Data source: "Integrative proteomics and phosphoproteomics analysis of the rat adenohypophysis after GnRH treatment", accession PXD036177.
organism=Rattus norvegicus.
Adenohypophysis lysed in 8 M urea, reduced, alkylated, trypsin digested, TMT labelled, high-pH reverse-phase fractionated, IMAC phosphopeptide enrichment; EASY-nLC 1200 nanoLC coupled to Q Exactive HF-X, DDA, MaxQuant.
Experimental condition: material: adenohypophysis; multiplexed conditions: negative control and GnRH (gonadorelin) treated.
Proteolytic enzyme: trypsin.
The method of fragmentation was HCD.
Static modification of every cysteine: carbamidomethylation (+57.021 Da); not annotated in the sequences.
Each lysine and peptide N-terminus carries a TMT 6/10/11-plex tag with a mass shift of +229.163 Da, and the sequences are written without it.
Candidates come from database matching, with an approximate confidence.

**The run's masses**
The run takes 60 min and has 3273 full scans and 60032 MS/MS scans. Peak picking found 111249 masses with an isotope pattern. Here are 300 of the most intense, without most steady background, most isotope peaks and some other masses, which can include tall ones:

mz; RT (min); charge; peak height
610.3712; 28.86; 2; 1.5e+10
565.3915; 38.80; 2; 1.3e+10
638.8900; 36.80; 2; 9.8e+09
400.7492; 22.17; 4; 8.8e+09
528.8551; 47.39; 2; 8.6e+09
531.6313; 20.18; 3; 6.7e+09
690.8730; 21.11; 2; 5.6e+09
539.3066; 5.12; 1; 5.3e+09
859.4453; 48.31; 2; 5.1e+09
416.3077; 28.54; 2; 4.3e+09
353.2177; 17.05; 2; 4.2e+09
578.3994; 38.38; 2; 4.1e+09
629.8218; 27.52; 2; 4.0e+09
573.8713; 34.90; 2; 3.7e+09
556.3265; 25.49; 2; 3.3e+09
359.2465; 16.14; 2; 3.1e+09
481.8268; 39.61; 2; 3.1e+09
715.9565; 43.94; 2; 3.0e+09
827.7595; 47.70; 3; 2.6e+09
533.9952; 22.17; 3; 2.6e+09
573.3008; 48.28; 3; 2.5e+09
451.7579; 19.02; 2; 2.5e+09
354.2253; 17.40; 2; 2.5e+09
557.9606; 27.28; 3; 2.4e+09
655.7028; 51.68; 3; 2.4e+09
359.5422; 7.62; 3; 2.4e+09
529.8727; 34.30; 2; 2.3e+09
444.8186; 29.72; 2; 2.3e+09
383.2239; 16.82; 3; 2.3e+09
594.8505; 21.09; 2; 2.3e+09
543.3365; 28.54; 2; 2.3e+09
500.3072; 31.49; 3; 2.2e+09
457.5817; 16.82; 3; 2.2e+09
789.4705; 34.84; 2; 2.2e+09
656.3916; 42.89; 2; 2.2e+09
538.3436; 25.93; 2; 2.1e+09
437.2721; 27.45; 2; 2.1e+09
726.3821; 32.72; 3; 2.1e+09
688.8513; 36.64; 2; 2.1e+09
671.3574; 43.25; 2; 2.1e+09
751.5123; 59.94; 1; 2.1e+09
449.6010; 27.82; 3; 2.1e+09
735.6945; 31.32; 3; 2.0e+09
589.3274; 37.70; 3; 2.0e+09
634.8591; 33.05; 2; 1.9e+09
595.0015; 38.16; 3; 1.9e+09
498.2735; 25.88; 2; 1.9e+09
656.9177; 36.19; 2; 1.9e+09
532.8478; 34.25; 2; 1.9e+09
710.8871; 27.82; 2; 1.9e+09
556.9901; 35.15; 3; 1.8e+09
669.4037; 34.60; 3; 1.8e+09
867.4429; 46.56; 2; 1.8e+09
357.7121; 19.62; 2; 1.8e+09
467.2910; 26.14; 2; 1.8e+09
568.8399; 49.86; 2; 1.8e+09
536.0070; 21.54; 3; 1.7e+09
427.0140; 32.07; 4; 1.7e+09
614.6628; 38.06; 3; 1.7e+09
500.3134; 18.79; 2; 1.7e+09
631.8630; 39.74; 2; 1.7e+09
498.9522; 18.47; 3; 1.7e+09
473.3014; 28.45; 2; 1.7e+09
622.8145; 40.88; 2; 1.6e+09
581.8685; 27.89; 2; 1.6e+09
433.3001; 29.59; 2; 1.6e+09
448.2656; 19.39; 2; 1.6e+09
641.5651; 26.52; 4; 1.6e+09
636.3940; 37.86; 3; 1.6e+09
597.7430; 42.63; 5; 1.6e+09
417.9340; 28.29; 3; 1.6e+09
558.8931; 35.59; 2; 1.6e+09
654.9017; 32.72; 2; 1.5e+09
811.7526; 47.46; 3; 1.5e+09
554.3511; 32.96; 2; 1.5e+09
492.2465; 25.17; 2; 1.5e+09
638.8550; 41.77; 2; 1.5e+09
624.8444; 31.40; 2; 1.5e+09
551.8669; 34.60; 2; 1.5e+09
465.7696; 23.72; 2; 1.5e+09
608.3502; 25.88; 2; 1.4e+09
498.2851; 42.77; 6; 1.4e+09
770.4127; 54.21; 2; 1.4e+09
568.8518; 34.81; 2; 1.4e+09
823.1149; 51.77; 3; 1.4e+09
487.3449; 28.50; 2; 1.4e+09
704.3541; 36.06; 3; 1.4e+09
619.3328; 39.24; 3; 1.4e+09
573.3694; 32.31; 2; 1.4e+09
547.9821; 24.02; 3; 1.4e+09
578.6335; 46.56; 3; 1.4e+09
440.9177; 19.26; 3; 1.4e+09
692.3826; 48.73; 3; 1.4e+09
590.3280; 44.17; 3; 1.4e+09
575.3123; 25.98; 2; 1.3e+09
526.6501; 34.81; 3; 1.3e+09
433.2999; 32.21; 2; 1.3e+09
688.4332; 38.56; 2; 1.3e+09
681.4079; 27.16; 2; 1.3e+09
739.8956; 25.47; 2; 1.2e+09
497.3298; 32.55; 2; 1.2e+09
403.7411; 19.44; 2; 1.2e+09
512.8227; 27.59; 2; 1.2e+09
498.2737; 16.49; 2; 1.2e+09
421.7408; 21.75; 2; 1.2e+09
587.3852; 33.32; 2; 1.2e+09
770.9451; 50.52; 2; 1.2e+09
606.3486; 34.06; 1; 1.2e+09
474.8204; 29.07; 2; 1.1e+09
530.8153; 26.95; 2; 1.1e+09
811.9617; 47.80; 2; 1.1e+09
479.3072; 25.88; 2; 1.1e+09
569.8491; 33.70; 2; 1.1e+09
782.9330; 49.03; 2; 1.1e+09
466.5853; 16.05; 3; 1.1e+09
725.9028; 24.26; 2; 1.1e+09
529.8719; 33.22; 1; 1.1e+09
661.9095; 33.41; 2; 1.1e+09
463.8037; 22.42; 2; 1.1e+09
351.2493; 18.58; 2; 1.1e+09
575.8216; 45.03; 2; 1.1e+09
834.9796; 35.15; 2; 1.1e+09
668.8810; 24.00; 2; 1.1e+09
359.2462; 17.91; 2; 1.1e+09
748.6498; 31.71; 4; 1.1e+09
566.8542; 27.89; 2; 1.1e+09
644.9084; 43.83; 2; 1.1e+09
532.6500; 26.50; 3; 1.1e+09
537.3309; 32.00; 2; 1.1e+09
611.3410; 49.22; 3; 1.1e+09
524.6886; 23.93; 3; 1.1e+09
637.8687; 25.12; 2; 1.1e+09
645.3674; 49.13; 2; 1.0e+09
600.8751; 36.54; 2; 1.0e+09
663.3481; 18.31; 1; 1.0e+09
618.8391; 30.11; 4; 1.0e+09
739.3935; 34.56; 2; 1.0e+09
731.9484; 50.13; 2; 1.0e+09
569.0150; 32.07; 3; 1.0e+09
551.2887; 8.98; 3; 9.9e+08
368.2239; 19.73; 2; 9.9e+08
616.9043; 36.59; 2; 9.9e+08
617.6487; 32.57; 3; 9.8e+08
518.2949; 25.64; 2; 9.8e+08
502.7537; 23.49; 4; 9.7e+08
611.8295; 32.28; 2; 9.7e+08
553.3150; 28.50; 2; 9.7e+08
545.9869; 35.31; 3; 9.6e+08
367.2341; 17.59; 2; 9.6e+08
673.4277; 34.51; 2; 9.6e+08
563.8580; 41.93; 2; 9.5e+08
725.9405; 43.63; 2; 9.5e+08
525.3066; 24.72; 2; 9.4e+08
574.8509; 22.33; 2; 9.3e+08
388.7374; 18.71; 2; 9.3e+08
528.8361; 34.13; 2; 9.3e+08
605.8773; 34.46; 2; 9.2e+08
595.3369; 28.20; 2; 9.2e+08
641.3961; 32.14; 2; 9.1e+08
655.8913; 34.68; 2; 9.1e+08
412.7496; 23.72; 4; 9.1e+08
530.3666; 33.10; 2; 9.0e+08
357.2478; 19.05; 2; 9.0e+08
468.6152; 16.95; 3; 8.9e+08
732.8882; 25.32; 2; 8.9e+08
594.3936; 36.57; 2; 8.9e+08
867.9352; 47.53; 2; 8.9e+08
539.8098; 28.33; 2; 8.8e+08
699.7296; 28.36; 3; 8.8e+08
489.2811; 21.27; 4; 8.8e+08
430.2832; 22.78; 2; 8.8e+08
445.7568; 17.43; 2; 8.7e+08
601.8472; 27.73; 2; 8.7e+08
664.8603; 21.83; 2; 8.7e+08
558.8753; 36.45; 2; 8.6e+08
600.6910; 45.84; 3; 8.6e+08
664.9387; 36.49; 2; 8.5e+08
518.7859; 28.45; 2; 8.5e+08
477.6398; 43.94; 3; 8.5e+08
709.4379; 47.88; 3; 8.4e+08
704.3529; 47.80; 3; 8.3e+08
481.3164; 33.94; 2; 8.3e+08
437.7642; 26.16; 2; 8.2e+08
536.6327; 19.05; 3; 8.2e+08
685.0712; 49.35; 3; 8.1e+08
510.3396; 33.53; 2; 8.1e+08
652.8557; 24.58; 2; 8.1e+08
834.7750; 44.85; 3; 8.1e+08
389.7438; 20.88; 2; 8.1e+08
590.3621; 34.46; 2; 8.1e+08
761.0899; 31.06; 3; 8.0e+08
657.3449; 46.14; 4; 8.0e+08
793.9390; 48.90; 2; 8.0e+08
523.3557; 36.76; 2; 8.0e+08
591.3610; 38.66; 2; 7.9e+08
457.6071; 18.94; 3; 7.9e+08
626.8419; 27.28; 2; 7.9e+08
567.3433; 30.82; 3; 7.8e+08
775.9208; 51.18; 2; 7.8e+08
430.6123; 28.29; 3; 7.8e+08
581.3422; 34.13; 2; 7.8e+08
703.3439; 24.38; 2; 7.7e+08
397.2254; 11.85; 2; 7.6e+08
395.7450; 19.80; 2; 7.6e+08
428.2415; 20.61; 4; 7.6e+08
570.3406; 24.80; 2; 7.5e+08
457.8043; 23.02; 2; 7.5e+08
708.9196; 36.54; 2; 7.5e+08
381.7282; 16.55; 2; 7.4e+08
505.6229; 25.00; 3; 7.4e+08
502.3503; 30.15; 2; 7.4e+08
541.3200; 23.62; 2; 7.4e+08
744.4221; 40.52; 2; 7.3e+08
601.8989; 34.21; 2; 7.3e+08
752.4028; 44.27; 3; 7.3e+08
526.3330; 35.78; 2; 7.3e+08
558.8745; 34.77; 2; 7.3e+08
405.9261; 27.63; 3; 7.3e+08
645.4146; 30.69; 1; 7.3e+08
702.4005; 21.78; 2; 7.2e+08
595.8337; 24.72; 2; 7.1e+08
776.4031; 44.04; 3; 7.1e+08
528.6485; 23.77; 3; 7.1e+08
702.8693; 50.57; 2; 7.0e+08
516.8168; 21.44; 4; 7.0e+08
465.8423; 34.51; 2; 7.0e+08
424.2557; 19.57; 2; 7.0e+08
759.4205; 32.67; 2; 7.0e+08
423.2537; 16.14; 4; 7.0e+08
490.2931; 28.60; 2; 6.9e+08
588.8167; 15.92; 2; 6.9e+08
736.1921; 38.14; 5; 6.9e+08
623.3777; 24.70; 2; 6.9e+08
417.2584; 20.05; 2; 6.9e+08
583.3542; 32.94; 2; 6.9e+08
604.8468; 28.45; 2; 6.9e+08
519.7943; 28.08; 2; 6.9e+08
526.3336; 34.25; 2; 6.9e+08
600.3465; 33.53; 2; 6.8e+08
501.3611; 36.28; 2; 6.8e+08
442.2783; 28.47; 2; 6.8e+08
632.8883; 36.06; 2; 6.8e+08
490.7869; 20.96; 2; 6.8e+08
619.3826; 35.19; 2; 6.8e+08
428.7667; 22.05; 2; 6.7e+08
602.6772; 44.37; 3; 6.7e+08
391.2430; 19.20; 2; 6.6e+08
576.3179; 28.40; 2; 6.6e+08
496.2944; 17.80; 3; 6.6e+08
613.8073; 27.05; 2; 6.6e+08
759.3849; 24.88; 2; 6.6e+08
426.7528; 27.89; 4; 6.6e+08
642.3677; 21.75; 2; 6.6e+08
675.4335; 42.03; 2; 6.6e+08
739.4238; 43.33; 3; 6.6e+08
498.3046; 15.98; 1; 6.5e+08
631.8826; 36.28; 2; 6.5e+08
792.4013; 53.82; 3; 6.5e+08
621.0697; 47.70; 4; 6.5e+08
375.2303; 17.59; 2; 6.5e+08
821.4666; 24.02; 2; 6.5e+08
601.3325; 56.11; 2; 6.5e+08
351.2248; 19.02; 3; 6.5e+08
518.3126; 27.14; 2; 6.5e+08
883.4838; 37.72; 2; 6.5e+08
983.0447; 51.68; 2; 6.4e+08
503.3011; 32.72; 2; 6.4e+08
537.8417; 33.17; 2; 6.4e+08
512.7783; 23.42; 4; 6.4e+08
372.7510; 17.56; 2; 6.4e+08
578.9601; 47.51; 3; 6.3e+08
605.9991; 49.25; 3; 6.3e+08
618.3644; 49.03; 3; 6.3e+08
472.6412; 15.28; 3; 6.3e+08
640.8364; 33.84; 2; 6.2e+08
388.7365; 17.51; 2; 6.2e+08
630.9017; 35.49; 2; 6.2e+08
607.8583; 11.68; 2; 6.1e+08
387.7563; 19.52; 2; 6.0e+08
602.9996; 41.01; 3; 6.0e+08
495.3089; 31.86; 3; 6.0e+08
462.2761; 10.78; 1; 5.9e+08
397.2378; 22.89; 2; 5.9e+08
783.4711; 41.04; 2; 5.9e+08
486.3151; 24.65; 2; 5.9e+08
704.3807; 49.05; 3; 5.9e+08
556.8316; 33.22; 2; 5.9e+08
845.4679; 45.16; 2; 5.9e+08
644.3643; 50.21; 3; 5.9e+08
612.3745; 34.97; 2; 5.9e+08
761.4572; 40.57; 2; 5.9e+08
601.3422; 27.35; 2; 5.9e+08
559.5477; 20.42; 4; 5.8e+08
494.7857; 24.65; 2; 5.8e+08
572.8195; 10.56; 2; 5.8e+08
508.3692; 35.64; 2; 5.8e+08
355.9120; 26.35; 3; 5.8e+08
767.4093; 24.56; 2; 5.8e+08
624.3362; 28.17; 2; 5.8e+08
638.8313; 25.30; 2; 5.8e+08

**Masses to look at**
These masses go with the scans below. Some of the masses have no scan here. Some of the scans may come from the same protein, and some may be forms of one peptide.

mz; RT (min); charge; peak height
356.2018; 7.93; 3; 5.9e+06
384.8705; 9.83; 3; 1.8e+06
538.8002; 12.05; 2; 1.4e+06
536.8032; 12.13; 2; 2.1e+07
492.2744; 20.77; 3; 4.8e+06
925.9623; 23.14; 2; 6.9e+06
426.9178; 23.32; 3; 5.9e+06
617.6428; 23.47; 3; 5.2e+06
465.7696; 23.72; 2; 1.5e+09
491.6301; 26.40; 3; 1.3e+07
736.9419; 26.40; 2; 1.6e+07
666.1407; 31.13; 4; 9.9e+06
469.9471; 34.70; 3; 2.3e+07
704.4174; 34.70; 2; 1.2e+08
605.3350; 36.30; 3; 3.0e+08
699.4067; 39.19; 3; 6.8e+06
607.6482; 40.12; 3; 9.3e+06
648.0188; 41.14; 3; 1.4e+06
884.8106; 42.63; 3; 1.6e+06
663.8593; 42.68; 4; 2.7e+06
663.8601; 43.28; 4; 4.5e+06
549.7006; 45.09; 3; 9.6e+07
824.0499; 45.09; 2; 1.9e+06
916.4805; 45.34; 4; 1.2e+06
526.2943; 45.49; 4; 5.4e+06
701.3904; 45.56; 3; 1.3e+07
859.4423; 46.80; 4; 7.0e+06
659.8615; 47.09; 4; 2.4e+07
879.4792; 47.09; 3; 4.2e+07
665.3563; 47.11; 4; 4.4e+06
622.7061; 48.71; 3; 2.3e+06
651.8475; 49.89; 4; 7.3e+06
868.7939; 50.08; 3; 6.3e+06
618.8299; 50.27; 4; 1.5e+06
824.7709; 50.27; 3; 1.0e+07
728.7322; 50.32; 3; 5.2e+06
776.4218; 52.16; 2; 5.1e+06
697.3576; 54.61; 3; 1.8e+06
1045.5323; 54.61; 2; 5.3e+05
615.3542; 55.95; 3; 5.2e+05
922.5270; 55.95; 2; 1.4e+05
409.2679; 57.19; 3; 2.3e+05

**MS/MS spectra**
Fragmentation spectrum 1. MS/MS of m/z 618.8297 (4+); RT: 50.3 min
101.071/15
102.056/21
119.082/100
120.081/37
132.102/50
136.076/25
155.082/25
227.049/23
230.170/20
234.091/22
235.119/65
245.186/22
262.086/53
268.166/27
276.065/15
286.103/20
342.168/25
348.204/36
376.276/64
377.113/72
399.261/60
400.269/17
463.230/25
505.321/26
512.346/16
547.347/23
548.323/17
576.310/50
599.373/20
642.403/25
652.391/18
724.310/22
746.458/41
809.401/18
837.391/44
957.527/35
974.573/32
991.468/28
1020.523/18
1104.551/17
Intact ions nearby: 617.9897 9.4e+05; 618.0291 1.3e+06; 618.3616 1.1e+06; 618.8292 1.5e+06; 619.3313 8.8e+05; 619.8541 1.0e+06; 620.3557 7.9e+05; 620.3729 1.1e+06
Assignments:
y1+	376.276
y2+	505.321
y3+	652.391
b3+	599.373
b6+	1020.523
Imm-Q	101.071
Imm-E	102.056
Imm-F	120.081
Imm-Y	136.076
tag ion	230.170
Candidate sequences:
* LQQYEEIIQSTEEFEK (prob. 90%)
Source protein: Centromere/kinetochore protein zw10 homolog (Zw10, Q4V8C2)

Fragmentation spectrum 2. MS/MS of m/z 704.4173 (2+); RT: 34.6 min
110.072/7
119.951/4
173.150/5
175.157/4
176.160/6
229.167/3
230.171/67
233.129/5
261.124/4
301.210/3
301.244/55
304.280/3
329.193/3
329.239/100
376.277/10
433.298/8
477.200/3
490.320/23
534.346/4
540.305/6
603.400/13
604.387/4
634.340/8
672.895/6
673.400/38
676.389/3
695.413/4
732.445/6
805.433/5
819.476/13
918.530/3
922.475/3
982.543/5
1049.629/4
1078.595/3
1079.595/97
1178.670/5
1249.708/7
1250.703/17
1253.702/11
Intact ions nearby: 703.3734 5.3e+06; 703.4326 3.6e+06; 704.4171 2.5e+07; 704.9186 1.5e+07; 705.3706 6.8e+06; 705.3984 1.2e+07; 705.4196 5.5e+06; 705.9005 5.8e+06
Assignments:
y1+	376.277
y2+	433.298
y3+	490.320
y4+	603.400
y5+	732.445
y6+	819.476
y7+	982.543
y8+	1079.595
y8++	540.305
b1+	329.239
b4+	676.389
b5+	805.433
a1+	301.244
precursor-H2O++	695.413
internal PY-CO	233.129
internal PY	261.124
internal PYSE	477.200
tag ion	230.171
Candidate sequences:
* VPYSELGGK (prob. 99%)
Source protein: Synaptotagmin-1 (Syt1, P21707)

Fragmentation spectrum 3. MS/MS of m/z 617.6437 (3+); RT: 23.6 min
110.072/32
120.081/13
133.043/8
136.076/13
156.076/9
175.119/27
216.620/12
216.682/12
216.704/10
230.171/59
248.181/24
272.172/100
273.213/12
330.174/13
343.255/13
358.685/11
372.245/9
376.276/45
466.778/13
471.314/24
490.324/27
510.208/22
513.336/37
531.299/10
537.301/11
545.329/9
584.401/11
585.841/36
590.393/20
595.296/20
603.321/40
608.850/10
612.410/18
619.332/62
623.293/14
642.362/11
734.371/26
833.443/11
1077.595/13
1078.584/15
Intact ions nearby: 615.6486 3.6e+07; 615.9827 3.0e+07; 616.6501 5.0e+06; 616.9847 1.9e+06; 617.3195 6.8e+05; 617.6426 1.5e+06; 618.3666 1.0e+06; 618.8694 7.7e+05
Assignments:
y1+	175.119
y2+	272.172
y6+	642.362
b5+	734.371
b6+	833.443
tag ion	230.171
Candidate sequences:
* VNM[+15.9949]SGVSSSN[+0.9840]GVVDPR (prob. 60%)
Source protein: Ubiquitin conjugating enzyme E2 V1 (Ube2v1l1, A0ABK0LZ33), if the peptide is right

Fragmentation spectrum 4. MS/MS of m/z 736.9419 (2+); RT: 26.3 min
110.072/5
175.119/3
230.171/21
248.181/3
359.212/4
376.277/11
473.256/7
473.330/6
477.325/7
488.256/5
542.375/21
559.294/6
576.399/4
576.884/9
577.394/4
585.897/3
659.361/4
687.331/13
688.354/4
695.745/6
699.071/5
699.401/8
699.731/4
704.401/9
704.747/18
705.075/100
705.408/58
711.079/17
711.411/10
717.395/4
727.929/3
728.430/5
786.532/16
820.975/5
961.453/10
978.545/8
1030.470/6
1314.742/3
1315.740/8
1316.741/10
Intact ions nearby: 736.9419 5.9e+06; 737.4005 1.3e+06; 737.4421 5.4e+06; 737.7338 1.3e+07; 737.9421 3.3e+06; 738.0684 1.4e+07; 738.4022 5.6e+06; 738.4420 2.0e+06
Assignments:
y1+	376.277
y2+	477.325
y3+	576.399
y5+	786.532
b1+	359.212
b2+	488.256
b3+	559.294
b7-H2O+	978.545
precursor-NH3++	728.430
tag ion	230.171
Candidate sequences:
* EEAQPIVTK (prob. 99%)
Source protein: Heterogeneous nuclear ribonucleoprotein U-like protein 2 (Hnrnpul2, A6HZV0)

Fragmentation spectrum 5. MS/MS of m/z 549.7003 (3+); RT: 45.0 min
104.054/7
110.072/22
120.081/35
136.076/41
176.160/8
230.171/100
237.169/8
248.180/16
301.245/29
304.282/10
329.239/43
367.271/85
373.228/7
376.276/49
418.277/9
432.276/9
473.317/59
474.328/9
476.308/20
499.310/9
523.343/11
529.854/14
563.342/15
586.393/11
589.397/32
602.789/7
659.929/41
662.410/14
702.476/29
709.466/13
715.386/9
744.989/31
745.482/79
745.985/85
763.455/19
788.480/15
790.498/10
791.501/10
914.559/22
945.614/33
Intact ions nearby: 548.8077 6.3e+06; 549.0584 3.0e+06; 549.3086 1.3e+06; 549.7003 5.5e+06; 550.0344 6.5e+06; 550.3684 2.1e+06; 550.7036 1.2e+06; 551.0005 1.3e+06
Assignments:
y1+	376.276
y2++	367.271
y4+	945.614
y5++	529.854
y6++	586.393
y7++	659.929
b1+	329.239
b2+	476.308
b3+	589.397
b4+	702.476
b6+	914.559
a1+	301.245
Imm-F	120.081
tag ion	230.171
Candidate sequences:
* VFLLPDKK (prob. 99%)
Source protein: Synaptotagmin-1 (Syt1, P21707) (or a close relative)

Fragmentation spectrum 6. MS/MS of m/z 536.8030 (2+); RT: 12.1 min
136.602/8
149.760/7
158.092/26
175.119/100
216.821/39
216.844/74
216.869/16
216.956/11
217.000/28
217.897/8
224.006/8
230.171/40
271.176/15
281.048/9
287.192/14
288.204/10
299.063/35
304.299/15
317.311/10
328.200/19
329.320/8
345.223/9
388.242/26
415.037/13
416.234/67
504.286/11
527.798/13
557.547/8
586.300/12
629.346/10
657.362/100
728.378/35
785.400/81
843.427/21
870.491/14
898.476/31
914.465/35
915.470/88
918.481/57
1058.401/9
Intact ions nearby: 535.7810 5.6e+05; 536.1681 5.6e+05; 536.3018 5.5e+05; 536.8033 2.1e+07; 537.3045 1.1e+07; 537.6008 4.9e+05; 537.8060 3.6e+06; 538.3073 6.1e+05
Assignments: nothing assigned
Candidate sequences: no reliable match

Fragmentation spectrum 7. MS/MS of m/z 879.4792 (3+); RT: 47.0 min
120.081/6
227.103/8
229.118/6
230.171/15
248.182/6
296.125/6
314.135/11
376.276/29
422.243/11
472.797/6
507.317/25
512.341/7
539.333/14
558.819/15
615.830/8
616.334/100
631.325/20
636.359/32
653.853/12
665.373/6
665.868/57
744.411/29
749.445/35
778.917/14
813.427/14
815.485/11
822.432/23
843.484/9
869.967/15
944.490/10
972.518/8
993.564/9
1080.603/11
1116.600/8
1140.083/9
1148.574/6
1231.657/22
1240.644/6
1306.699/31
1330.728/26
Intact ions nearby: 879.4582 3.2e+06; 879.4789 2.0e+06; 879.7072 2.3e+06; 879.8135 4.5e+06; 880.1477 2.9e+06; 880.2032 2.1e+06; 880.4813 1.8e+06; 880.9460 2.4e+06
Assignments:
y1+	376.276
y2+	507.317
y3+	636.359
y4+	749.445
y6+	993.564
y7+	1080.603
y9+	1306.699
y9++	653.853
b4++	472.797
b6++	558.819
b7+	1231.657
b7++	616.334
b8+	1330.728
b8++	665.868
b10++	778.917
b11++	822.432
b13++	944.490
b11-H2O++	813.427
b12-H2O++	869.967
internal PE	227.103
internal EV	229.118
internal PES-H2O	296.125
internal PES	314.135
tag ion	230.171
Candidate sequences:
* KEVEGDDVPESIMLEMK (prob. 99%)
Source protein: Heterogeneous nuclear ribonucleoprotein U-like protein 2 (Hnrnpul2, A6HZV0)

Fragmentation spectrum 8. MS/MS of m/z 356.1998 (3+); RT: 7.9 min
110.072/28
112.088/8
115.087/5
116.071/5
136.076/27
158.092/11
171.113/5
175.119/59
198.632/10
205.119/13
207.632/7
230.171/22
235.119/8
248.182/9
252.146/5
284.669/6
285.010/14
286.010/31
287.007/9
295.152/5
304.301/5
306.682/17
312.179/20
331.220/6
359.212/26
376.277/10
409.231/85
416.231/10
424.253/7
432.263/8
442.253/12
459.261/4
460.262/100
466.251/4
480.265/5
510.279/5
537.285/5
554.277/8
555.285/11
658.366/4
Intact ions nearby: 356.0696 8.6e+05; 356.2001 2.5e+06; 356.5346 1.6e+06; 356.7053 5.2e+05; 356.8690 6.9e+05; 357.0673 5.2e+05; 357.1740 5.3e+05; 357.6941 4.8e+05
Assignments:
y1+	175.119
y2+	312.179
y3+	409.231
y3++	205.119
y4+	510.279
b1+	359.212
b2+	460.262
b4+	658.366
y1-NH3+	158.092
y2-NH3+	295.152
b2-H2O+	442.253
a1+	331.220
a2+	432.263
internal PH	235.119
Imm-H	110.072
Imm-R-NH3	112.088
tag ion	230.171
Candidate sequences:
* ETPTPHR (prob. 95%)
Source protein: Ubiquitin-like-conjugating enzyme ATG10 (Atg10, A0ABK0LT34)

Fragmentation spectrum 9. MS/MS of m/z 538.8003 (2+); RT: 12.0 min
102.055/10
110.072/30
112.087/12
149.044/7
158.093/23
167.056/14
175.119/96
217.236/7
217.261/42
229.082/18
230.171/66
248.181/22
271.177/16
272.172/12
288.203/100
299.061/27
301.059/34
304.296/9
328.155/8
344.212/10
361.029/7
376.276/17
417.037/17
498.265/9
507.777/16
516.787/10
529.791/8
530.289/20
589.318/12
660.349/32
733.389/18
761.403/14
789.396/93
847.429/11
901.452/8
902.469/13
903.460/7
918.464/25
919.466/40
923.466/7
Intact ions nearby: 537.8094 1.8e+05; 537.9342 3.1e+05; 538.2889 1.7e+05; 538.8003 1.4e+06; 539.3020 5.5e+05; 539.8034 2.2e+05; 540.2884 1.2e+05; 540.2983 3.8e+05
Assignments:
y1+	175.119
y2+	288.203
y7+	733.389
b1+	344.212
b4+	589.318
b5+	660.349
b6+	789.396
b7+	902.469
y1-NH3+	158.093
y2-NH3+	271.177
a6+	761.403
precursor-H2O++	529.791
precursor-NH3++	530.289
Imm-E	102.055
Imm-R-NH3	112.087
tag ion	230.171
Candidate sequences:
* NSTGAEIR (prob. 50%)
* NSTGAELR (prob. 50%)
These differ only by I and L, which have the same mass.
Source protein: Synaptotagmin-1 (Syt1, P21707) (or a close relative)

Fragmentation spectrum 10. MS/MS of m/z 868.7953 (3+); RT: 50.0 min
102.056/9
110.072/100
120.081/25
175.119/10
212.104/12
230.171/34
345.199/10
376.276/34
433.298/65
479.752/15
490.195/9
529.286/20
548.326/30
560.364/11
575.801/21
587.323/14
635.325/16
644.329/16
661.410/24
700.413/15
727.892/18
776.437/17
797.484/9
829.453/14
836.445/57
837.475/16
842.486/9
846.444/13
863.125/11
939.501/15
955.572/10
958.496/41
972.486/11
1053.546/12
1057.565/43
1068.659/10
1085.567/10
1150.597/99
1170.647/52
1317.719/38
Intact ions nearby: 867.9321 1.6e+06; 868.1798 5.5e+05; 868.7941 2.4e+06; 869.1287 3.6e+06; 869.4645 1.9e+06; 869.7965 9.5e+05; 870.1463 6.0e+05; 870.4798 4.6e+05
Assignments:
y1+	376.276
y2+	433.298
y3+	548.326
y4+	661.410
y5+	776.437
y6+	939.501
y7+	1053.546
y8+	1150.597
y8++	575.801
y9++	644.329
b1+	345.199
b3+	587.323
b4+	700.413
b5+	829.453
b6+	958.496
b7+	1057.565
b8+	1170.647
b9+	1317.719
b10++	727.892
b14++	972.486
y9-H2O++	635.325
precursor-NH3+++	863.125
internal PN	212.104
internal PNYD	490.195
Imm-E	102.056
Imm-H	110.072
Imm-F	120.081
tag ion	230.171
Candidate sequences:
* DLEIEEVLFHPNYDIN[+0.9840]GK (prob. 99%)
Source protein: Complement factor B (Cfb, A6KTM2)

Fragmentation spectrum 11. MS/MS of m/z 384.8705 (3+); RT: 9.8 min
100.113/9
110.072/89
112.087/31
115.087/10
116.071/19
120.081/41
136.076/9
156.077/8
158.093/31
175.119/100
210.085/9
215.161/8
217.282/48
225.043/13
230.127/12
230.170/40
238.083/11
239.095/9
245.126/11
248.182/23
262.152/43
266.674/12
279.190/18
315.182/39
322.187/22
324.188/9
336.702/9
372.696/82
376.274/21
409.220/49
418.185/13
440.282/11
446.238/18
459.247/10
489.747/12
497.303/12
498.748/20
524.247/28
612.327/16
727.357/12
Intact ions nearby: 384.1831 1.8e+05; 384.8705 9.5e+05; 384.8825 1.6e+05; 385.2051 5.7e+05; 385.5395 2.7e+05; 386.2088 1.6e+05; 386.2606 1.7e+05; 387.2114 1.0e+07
Assignments:
y1+	175.119
y2+	262.152
y3+	409.220
y4+	524.247
b4++	315.182
b5++	372.696
b7++	489.747
y1-NH3+	158.093
y2-NH3+	245.126
b2-NH3+	440.282
b3-NH3+	497.303
b4-NH3+	612.327
b5-NH3+	727.357
Imm-R-NH3	112.087
Imm-F	120.081
tag ion	230.170
Candidate sequences:
* RAGDDFSR (prob. 99%)
Source protein: Apoptosis regulator Bcl-2 (Bcl2, P49950)

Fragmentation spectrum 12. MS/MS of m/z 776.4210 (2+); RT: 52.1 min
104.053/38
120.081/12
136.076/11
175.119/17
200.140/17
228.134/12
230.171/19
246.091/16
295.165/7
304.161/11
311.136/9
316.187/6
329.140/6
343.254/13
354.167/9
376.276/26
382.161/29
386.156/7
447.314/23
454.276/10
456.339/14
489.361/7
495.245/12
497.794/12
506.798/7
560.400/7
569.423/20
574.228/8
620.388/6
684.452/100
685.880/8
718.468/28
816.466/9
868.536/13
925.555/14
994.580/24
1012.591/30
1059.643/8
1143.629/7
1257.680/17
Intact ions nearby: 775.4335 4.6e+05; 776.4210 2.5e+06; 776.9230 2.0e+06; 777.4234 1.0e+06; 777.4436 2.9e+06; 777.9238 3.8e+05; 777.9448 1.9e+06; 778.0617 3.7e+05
Assignments:
y2+	295.165
b1+	343.254
b2+	456.339
b3+	569.423
b4+	684.452
b6+	868.536
b7+	925.555
b8+	1012.591
b9+	1143.629
b10+	1257.680
b8-H2O+	994.580
internal NI-CO	200.140
internal NI	228.134
internal MN	246.091
internal PSGSMN	574.228
Imm-M	104.053
Imm-Y	136.076
tag ion	230.171
Candidate sequences:
* IILDPSGSMNIY (prob. 99%)
Source protein: Complement factor B (Cfb, A6KTM2)

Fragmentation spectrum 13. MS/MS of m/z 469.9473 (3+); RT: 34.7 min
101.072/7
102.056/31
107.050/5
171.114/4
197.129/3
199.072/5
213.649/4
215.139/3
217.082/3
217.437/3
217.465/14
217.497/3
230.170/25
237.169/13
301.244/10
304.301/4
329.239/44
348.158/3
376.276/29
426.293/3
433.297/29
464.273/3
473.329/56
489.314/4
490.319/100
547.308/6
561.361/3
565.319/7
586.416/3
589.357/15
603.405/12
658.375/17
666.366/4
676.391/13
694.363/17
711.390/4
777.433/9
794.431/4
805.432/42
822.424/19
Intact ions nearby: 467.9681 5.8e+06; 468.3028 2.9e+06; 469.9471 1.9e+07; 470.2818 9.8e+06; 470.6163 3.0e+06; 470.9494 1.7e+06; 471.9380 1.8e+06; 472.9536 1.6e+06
The same neutral mass as scan 2, in a different charge state and at about the same time. The peaks in common include that scan's b1+, b4+, b5+, y1+, y2+, y3+ and y4+.
Assignments:
y1+	376.276
y2+	433.297
y3+	490.319
y4+	603.405
b1+	329.239
b2+	426.293
b3+	589.357
b4+	676.391
b5+	805.432
b4-H2O+	658.375
a1+	301.244
a3+	561.361
a5+	777.433
precursor-NH3+++	464.273
internal LG	171.114
internal SE-H2O	199.072
internal SE	217.082
internal PYS	348.158
Imm-E	102.056
tag ion	230.170
Candidate sequences:
* VPYSELGGK (prob. 99%)
Source protein: Synaptotagmin-1 (Syt1, P21707)

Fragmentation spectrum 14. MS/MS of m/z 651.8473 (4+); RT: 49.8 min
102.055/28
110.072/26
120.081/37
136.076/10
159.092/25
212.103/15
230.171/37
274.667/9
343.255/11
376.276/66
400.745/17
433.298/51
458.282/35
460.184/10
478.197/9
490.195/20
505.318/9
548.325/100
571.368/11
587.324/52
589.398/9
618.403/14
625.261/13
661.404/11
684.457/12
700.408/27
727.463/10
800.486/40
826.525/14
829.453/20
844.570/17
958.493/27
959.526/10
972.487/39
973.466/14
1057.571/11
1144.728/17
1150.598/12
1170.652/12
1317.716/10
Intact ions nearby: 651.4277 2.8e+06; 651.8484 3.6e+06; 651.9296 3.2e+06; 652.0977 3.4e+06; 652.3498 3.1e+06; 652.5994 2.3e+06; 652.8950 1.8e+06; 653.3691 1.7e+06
The same neutral mass as scan 10, at another charge and at about the same time. Recurring here: that scan's b8+, b9+, b14++, y1+, y2+, y3+, y4+ and y8+.
Assignments:
y1+	376.276
y2+	433.298
y3+	548.325
y3++	274.667
y4+	661.404
y8+	1150.598
b2+	458.282
b3+	587.324
b4+	700.408
b5+	829.453
b6+	958.493
b7+	1057.571
b8+	1170.652
b9+	1317.716
b14++	972.487
internal PN	212.103
internal PNYD	490.195
Imm-E	102.055
Imm-H	110.072
Imm-F	120.081
Imm-Y	136.076
tag ion	230.171
Candidate sequences:
* DLEIEEVLFHPNYDIN[+0.9840]GK (prob. 99%)
Source protein: Complement factor B (Cfb, A6KTM2)

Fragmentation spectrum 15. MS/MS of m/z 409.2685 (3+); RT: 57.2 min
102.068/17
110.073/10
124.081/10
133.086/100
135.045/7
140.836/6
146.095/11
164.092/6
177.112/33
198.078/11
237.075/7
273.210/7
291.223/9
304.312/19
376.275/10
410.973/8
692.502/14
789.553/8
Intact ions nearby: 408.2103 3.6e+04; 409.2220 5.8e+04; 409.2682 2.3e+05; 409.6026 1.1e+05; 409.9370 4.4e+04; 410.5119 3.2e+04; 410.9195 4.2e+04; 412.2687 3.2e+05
Assignments: nothing assigned
Candidate sequences: no confident match

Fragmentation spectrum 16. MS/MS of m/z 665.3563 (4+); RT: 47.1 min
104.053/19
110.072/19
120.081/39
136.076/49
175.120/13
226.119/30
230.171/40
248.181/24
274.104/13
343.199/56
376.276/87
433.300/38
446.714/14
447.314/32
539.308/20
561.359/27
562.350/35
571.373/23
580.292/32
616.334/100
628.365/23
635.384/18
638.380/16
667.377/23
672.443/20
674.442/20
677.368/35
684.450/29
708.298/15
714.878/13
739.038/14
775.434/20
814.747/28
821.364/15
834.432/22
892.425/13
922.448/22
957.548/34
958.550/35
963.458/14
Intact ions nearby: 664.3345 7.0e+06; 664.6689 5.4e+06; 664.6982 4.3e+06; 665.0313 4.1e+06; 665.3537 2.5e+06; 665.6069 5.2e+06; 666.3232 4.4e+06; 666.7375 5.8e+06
Assignments:
y1+	376.276
y2+	433.300
Imm-M	104.053
tag ion	230.171
Candidate sequences:
* QMEREERENNLPEDILGK (prob. 30%)
* KEVEGDDVPESIMLEMK + a sodium ion in place of a proton (+21.982 Da) (site open) (prob. 10%)
Different peptides fit this precursor.

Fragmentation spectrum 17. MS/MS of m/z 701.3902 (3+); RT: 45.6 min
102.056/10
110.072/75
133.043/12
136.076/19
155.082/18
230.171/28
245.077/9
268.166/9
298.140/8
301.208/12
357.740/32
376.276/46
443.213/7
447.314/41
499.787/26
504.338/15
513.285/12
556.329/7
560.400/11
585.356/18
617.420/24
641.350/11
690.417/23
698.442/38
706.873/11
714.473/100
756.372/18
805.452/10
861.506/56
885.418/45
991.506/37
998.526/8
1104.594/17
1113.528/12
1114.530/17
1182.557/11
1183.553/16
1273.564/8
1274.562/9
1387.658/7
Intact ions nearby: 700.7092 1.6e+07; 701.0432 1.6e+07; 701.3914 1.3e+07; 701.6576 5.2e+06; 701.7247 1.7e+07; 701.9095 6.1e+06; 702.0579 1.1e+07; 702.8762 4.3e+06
Assignments:
y1+	376.276
y2+	504.338
y3+	690.417
y4+	805.452
y6+	991.506
y7+	1104.594
b3+	585.356
b4+	698.442
b5+	861.506
b6++	499.787
b7++	556.329
b10++	706.873
internal ED	245.077
Imm-E	102.056
Imm-H	110.072
Imm-Y	136.076
tag ion	230.171
Candidate sequences:
* QNILYHLGEDWQK (prob. 99%)
Source protein: Centromere/kinetochore protein zw10 homolog (Zw10, Q4V8C2)

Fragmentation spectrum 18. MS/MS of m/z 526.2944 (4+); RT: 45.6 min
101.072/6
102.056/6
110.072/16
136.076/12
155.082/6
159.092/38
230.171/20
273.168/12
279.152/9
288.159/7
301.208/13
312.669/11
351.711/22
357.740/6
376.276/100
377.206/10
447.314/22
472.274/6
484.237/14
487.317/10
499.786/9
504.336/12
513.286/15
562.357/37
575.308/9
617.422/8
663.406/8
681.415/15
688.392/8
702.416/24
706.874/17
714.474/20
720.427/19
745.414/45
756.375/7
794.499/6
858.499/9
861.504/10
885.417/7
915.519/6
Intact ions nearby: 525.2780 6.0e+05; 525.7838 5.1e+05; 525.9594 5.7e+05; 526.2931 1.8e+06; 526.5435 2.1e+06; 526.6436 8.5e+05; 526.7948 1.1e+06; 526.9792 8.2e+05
Same neutral mass as scan 17, at another charge and at about the same time. Shared peaks include that scan's b5+, b6++, b10++, y1+ and y2+.
Assignments:
y1+	376.276
y2+	504.336
b2+	472.274
b5+	861.504
b6++	499.786
b10++	706.874
b4-NH3+	681.415
Imm-Q	101.072
Imm-E	102.056
Imm-H	110.072
Imm-Y	136.076
Imm-W	159.092
tag ion	230.171
Candidate sequences:
* QNILYHLGEDWQK (prob. 99%)
Source protein: Centromere/kinetochore protein zw10 homolog (Zw10, Q4V8C2)

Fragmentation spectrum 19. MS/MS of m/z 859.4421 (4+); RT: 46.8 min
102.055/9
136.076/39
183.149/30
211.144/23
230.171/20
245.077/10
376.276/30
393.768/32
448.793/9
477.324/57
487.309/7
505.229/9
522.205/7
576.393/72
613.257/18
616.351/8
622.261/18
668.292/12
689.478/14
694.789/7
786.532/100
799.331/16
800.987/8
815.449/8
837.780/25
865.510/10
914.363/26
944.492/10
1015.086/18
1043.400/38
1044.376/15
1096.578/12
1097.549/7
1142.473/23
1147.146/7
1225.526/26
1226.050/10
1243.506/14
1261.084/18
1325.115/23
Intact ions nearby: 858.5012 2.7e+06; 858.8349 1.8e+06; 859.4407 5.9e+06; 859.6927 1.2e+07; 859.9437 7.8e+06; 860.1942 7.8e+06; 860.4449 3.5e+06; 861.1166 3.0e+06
Against scan 4, the neutral mass is about 1961.87 Da heavier. Shared peaks include scan 4's y1+, y2+, y3+ and y5+.
Assignments:
y1+	376.276
y2+	477.324
y3+	576.393
y4+	689.478
y5+	786.532
y5++	393.768
y10++	800.987
y11++	865.510
y14++	1015.086
y16++	1147.146
b2+	505.229
b3+	668.292
b4+	799.331
b5+	914.363
b6+	1043.400
b7+	1142.473
b8+	1243.506
b17++	1261.084
b18++	1325.115
y6-H2O++	448.793
internal PI-CO	183.149
internal PI	211.144
internal DE	245.077
internal EK	487.309
internal EKE	616.351
Imm-E	102.055
Imm-Y	136.076
tag ion	230.171
Candidate sequences:
* CDYMDEVTYGELEKEEAQPIVTK (prob. 99%)
Source protein: Heterogeneous nuclear ribonucleoprotein U-like protein 2 (Hnrnpul2, A6HZV0)

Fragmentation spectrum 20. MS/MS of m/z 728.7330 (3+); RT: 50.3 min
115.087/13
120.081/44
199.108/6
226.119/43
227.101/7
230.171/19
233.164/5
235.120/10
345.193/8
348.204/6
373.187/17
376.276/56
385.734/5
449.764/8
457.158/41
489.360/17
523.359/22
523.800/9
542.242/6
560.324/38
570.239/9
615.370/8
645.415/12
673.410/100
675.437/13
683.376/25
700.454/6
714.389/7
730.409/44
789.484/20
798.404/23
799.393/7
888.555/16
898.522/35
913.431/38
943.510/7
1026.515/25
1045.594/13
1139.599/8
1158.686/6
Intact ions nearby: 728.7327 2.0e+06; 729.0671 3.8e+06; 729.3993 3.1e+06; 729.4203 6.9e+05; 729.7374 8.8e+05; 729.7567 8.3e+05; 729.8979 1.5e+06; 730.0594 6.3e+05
Assignments:
y1+	376.276
y3+	683.376
y4+	798.404
y5+	913.431
y6+	1026.515
y7+	1139.599
b3+	560.324
b4+	673.410
b6+	898.522
b7+	1045.594
a4+	645.415
internal PQ	226.119
internal PQF	373.187
Imm-F	120.081
tag ion	230.171
Candidate sequences:
* TTQIPQFLLDDCFK (prob. 99%)
Source protein: 3'-5' RNA helicase YTHDC2 (Ythdc2, A0A8I5ZKH1)

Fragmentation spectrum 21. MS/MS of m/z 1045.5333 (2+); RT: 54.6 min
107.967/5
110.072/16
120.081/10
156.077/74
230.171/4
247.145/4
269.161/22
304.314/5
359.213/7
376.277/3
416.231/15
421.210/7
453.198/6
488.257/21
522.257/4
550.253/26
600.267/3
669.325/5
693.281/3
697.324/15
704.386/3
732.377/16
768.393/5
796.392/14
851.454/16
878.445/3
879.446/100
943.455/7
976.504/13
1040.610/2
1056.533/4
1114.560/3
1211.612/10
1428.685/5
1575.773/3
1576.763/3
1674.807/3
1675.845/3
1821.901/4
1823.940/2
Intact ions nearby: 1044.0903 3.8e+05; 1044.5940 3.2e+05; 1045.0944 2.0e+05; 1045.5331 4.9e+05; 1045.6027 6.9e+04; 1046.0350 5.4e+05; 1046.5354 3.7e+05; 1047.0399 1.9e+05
Assignments:
y1+	156.077
y2+	269.161
y3+	416.231
y9+	1114.560
y10+	1211.612
b1+	359.213
b2+	488.257
b4+	732.377
b5+	879.446
b6+	976.504
b10+	1428.685
b11+	1575.773
b13+	1821.901
a4+	704.386
a5+	851.454
internal FV	247.145
internal PPPE	421.210
internal PPEE	453.198
internal PPPEE	550.253
internal PPEEF	600.267
internal PPPEEF	697.324
Imm-H	110.072
Imm-F	120.081
tag ion	230.171
b11+ iso1	1576.763
Candidate sequences:
* EEPFFPPPEEFVFIH (prob. 99%)
Source protein: Heterogeneous nuclear ribonucleoprotein U-like protein 2 (Hnrnpul2, A6HZV0)

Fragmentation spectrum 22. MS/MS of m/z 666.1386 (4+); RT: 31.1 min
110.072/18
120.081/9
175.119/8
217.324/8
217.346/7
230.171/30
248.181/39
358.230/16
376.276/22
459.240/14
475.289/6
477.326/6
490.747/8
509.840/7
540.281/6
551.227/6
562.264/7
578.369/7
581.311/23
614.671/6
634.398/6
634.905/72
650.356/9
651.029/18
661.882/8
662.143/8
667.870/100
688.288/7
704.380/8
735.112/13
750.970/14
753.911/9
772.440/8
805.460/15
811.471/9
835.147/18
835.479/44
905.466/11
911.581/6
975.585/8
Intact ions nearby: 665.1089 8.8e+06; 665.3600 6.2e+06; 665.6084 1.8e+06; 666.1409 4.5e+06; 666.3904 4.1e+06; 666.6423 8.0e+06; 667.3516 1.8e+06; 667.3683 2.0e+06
Assignments: nothing assigned
Candidate sequences: none found

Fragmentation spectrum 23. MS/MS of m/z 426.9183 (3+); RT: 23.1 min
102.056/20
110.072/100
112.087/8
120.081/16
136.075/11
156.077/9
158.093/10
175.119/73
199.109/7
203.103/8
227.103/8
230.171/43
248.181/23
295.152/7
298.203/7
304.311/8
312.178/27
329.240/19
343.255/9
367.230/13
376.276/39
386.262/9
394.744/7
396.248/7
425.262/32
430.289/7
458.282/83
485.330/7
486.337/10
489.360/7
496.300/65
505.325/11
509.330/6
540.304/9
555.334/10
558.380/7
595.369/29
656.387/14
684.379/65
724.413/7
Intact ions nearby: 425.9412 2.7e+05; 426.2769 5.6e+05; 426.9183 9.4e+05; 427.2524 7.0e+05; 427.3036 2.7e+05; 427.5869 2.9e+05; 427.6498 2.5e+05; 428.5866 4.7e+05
Assignments:
y1+	175.119
y2+	312.178
y3+	425.262
y4+	496.300
y5+	595.369
y6+	724.413
b1+	329.240
b2+	458.282
b3+	555.334
b4+	684.379
y1-NH3+	158.093
y2-NH3+	295.152
a2+	430.289
a4+	656.387
internal EP-CO	199.109
internal EP	227.103
Imm-E	102.056
Imm-H	110.072
Imm-R-NH3	112.087
tag ion	230.171
Candidate sequences:
* VEPEVAIHR (prob. 99%)
Source protein: Small ribosomal subunit protein uS10 (Rps20, P60868)

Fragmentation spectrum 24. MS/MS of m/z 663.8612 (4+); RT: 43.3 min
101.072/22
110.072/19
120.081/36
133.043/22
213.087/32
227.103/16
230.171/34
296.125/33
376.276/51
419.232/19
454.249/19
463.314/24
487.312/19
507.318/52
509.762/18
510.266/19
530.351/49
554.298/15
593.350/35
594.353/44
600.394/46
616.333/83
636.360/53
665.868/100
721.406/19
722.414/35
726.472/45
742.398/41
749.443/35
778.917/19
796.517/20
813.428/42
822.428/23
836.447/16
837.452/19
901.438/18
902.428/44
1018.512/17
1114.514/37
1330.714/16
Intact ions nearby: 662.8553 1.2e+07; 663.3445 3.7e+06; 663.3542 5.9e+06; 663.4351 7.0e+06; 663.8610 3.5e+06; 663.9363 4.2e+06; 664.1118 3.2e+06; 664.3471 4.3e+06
Against scan 7, the neutral mass is about 16.00 Da heavier. The peaks in common include that scan's b8+, b8++, b10++, b11++, y1+, y2+, y3+ and y4+.
Assignments:
y1+	376.276
y2+	507.318
y3+	636.360
y4+	749.443
b7++	616.333
b8+	1330.714
b8++	665.868
b10++	778.917
b11++	822.428
b11-H2O++	813.428
tag ion	230.171
Candidate sequences:
* KEVEGDDVPESIM[+15.9949]LEMK (prob. 99%)
Source protein: Heterogeneous nuclear ribonucleoprotein U-like protein 2 (Hnrnpul2, A6HZV0)

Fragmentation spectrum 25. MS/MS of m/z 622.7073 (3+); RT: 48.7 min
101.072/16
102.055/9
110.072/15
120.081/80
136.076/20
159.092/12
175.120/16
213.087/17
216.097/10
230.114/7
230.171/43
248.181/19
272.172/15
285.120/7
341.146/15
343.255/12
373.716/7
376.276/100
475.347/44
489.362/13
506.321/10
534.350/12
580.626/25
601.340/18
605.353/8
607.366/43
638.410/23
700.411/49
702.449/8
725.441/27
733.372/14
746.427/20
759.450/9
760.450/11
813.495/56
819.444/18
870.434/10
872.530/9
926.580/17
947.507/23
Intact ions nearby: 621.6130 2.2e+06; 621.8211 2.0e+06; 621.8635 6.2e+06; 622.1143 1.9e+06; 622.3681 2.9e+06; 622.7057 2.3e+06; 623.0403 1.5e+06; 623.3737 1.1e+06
Assignments:
y1+	376.276
y2+	475.347
y3+	638.410
y4+	725.441
b1+	343.255
b3+	601.340
b4+	700.411
b5+	813.495
b6+	926.580
internal SQ	216.097
Imm-Q	101.072
Imm-E	102.055
Imm-Y	136.076
tag ion	230.171
Candidate sequences:
* IEEVLLSQSYVK (prob. 99%)
Source protein: Protein strawberry notch homolog 1 (Sbno1, Q5BJL5)

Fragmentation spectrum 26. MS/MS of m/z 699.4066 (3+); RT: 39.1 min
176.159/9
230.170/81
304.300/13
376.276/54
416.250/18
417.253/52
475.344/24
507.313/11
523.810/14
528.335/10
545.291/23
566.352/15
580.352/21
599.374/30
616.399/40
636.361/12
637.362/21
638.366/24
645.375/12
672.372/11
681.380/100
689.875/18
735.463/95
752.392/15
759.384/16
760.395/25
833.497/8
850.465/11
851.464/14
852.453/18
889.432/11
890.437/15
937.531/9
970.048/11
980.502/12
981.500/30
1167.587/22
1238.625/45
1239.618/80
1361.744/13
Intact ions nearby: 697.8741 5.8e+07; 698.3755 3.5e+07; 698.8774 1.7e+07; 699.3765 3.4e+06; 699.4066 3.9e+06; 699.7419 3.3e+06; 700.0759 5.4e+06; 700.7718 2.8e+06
Assignments:
y1+	376.276
y2+	475.344
y4+	735.463
y11++	689.875
b3+	833.497
b3++	417.253
b6++	523.810
b7++	580.352
b9+	1361.744
b9++	681.380
b9-H2O++	672.372
b12-NH3++	852.453
tag ion	230.170
Candidate sequences:
* KMDVGGLSDPYVK (prob. 99%)
Source protein: Synaptotagmin-1 (Syt1, P21707) (or a close relative)

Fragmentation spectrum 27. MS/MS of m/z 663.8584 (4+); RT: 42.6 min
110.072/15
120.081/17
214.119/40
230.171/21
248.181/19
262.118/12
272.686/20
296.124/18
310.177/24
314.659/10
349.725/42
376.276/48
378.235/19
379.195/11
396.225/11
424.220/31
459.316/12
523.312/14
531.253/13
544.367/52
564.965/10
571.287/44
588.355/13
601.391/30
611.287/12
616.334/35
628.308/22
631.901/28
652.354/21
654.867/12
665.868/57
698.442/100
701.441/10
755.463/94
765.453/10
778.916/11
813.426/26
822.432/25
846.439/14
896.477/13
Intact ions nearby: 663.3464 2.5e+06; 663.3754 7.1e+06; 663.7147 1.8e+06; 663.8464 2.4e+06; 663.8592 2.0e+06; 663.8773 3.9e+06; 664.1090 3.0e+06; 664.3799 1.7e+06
The same precursor as scan 24. A modification may sit on another residue here, which would move the fragments between the two sites. Shared peaks include scan 24's b7++, b8++, b10++, b11++ and y1+.
Assignments:
y1+	376.276
y2+	523.312
y3+	652.354
y5+	896.477
b7++	616.334
b8++	665.868
b10++	778.916
b11++	822.432
y2-CH4SO+	459.316
y3-CH4SO+	588.355
y4-CH4SO+	701.441
b11-H2O++	813.426
tag ion	230.171
Candidate sequences:
* KEVEGDDVPESIMLEM[+15.9949]K (prob. 99%)
Source protein: Heterogeneous nuclear ribonucleoprotein U-like protein 2 (Hnrnpul2, A6HZV0)

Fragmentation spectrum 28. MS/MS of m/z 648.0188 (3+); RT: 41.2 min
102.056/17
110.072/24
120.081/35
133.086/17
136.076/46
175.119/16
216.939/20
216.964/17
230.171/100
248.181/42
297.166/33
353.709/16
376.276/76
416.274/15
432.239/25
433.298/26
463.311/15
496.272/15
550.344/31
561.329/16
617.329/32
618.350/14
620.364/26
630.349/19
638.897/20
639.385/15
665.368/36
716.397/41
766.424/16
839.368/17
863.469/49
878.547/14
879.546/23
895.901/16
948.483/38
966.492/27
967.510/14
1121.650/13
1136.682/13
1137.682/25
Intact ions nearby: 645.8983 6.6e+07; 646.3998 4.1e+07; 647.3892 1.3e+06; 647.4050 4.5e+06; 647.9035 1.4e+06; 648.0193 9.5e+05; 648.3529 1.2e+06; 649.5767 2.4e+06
Assignments:
y1+	376.276
y2+	463.311
y3+	550.344
y4+	665.368
y6+	863.469
y6++	432.239
b3+	617.329
b4+	716.397
b6+	966.492
b6-H2O+	948.483
Imm-Y	136.076
tag ion	230.171
Candidate sequences:
* NCLVYSIPTN[+0.9840]SSK (prob. 99%)
Source protein: Centromere/kinetochore protein zw10 homolog (Zw10, Q4V8C2)

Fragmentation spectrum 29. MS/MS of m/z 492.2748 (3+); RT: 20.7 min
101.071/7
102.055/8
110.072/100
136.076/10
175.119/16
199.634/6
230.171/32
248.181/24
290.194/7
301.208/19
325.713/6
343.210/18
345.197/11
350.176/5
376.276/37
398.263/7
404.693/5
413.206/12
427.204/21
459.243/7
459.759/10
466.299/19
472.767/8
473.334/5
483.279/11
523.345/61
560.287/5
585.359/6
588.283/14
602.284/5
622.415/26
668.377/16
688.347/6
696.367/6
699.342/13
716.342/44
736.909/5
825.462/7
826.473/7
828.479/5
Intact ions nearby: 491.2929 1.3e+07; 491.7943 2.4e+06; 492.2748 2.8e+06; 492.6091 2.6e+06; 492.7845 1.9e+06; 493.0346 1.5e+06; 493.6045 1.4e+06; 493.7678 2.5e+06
Assignments:
y1+	376.276
y2+	523.345
y3+	622.415
b1+	345.197
b2+	459.243
b3+	588.283
b4+	716.342
b5++	427.204
a3+	560.287
a4+	688.347
Imm-Q	101.071
Imm-E	102.055
Imm-H	110.072
tag ion	230.171
Candidate sequences:
* N[+0.9840]NEQHVFK (prob. 95%)
* NN[+0.9840]EQHVFK (prob. 5%)
Same sequence; the site is what is uncertain.
Source protein: Complement factor B (Cfb, A6KTM2)

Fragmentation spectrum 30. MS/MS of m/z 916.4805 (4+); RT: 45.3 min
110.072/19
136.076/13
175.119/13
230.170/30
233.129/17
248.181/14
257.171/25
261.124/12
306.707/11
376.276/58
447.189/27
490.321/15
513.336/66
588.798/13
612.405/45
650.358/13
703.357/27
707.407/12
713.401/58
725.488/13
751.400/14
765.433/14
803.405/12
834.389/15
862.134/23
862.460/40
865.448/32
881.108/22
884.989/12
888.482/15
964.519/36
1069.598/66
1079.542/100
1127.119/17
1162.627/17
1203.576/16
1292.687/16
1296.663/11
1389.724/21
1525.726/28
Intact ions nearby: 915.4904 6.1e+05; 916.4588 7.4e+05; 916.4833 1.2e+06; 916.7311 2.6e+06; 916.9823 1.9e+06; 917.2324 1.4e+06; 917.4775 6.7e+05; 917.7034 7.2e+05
Assignments:
y1+	376.276
y2+	513.336
y2++	257.171
y3+	612.405
y3++	306.707
y4+	725.488
y16++	1069.598
y16+++	713.401
y17++	1127.119
y18++	1162.627
y20++	1292.687
y20+++	862.134
b2+	490.321
b3+	650.358
b4+	751.400
b6+	865.448
b7+	964.519
b8+	1079.542
b12+	1525.726
internal PY-CO	233.129
internal PY	261.124
internal DPYA	447.189
Imm-H	110.072
Imm-Y	136.076
tag ion	230.170
Candidate sequences:
* FLCTGGVDPYADPNTCKGDSGGPLIVHK (prob. 90%)
Source protein: Complement factor B (Cfb, A6KTM2)

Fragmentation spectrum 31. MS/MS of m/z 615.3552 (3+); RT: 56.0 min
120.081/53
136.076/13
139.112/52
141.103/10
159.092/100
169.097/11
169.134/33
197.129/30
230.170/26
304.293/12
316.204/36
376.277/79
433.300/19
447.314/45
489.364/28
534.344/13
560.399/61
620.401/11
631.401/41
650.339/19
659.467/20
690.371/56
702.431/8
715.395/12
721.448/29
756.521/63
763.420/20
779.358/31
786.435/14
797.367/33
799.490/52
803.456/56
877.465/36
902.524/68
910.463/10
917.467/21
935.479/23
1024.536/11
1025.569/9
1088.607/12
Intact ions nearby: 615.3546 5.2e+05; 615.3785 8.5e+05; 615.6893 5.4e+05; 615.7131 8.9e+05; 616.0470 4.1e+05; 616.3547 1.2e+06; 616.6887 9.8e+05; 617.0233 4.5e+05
Assignments:
y1+	376.277
y2+	489.364
y3+	620.401
y4+	721.448
b4+	650.339
b5+	763.420
b6+	877.465
b7+	1024.536
Imm-F	120.081
tag ion	230.170
Candidate sequences:
* SFDALNFVTMLK (prob. 99%)
Source protein: 3'-5' RNA helicase YTHDC2 (Ythdc2, A0A8I5ZKH1)
Likely also present: MLTDIVWPVIAK, charge 3, m/z 615.38; its peaks: y2+ 447.314, y3+ 560.399, y4+ 659.467, b4+ 690.371, y5+ 756.521, b5+ 803.456, b6+ 902.524, b7+ 1088.607

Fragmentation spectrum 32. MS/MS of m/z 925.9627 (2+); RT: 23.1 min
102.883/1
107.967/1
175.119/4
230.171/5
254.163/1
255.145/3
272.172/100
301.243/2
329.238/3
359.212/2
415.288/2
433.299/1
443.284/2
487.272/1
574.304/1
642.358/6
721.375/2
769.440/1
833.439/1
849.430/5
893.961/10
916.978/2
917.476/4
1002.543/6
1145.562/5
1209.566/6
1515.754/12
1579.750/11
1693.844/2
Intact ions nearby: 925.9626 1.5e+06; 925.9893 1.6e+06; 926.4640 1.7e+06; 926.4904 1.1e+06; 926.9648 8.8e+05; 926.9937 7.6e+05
Assignments:
y1+	175.119
y2+	272.172
y6+	642.358
b1+	329.238
b2+	443.284
b6+	833.439
b10+	1209.566
b14+	1579.750
y2-H2O+	254.163
y2-NH3+	255.145
b6-CH4SO+	769.440
b10-CH4SO+	1145.562
b14-CH4SO+	1515.754
a1+	301.243
a2+	415.288
precursor-CH4SO++	893.961
tag ion	230.171
Candidate sequences:
* VNM[+15.9949]SGVSSSN[+0.9840]GVVDPR (prob. 85%)
Source protein: Ubiquitin conjugating enzyme E2 V1 (Ube2v1l1, A0ABK0LZ33)

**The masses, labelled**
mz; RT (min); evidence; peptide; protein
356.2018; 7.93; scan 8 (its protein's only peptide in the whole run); ETPTPHR; Atg10 (rests on one peptide)
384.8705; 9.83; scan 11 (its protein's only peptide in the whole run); RAGDDFSR; Bcl2 (rests on one peptide)
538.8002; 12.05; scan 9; NSTGAEIR (I or L uncertain); Syt1 (or a close relative)
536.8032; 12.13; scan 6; unlabelled; -
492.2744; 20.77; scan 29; N[+0.9840]NEQHVFK (site uncertain); Cfb
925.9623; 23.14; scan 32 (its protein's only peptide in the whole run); VNM[+15.9949]SGVSSSN[+0.9840]GVVDPR; Ube2v1l1 (rests on one peptide)
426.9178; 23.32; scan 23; VEPEVAIHR; Rps20
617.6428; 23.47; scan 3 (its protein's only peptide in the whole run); VNM[+15.9949]SGVSSSN[+0.9840]GVVDPR (uncertain); Ube2v1l1, if the peptide is right (rests on one peptide)
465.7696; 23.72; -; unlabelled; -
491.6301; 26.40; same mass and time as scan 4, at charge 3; EEAQPIVTK; Hnrnpul2
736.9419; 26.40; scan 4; EEAQPIVTK; Hnrnpul2
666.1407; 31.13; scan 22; unlabelled; -
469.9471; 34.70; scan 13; VPYSELGGK; Syt1
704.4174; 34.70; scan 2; VPYSELGGK; Syt1
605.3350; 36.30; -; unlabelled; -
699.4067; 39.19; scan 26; KMDVGGLSDPYVK; Syt1 (or a close relative)
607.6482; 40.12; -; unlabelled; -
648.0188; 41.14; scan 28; NCLVYSIPTN[+0.9840]SSK; Zw10
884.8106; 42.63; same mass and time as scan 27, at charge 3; KEVEGDDVPESIMLEM[+15.9949]K; Hnrnpul2
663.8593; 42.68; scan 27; KEVEGDDVPESIMLEM[+15.9949]K; Hnrnpul2
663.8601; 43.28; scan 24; KEVEGDDVPESIM[+15.9949]LEMK; Hnrnpul2
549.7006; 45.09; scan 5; VFLLPDKK; Syt1 (or a close relative)
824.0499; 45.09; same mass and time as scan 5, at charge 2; VFLLPDKK; Syt1 (or a close relative)
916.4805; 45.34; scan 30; FLCTGGVDPYADPNTCKGDSGGPLIVHK; Cfb
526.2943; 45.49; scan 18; QNILYHLGEDWQK; Zw10
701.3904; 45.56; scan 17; QNILYHLGEDWQK; Zw10
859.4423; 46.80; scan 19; CDYMDEVTYGELEKEEAQPIVTK; Hnrnpul2
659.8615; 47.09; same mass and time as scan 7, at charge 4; KEVEGDDVPESIMLEMK; Hnrnpul2
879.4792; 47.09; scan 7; KEVEGDDVPESIMLEMK; Hnrnpul2
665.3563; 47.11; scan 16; QMEREERENNLPEDILGK (only a guess); -
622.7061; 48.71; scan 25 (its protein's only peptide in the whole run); IEEVLLSQSYVK; Sbno1 (rests on one peptide)
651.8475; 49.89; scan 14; DLEIEEVLFHPNYDIN[+0.9840]GK; Cfb
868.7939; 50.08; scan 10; DLEIEEVLFHPNYDIN[+0.9840]GK; Cfb
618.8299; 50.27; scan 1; LQQYEEIIQSTEEFEK; Zw10
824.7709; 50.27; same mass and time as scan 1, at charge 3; LQQYEEIIQSTEEFEK; Zw10
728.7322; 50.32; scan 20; TTQIPQFLLDDCFK; Ythdc2
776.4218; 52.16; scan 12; IILDPSGSMNIY; Cfb
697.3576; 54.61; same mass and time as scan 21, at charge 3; EEPFFPPPEEFVFIH; Hnrnpul2
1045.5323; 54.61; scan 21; EEPFFPPPEEFVFIH; Hnrnpul2
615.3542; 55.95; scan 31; SFDALNFVTMLK; Ythdc2
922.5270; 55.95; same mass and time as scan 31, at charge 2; SFDALNFVTMLK; Ythdc2
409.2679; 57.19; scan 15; unlabelled; -

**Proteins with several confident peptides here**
- Scans 1, 17, 18 and 28: 3 peptides of Centromere/kinetochore protein zw10 homolog (Zw10, Q4V8C2). These scans cover residues 171-183 and 344-372 of its 777 residues.
- Scans 2, 5, 9, 13 and 26: 4 peptides of Synaptotagmin-1 (Syt1, P21707). These scans cover residues 183-190, 214-222, 301-313 and 381-388 of its 421 residues. 3 of the peptides could also come from a close relative.
- Scans 4, 7, 19, 21, 24 and 27: 4 peptides of Heterogeneous nuclear ribonucleoprotein U-like protein 2 (Hnrnpul2, A6HZV0). These scans cover residues 429-443, 588-604 and 613-635 of its 758 residues.
- Scans 10, 12, 14, 29 and 30: 4 peptides of Complement factor B (Cfb, A6KTM2). These scans cover residues 260-271, 446-453, 546-563 and 679-706 of its 763 residues.
- Scans 20 and 31: 2 peptides of 3'-5' RNA helicase YTHDC2 (Ythdc2, A0A8I5ZKH1). These scans cover residues 227-240 and 717-728 of its 1434 residues.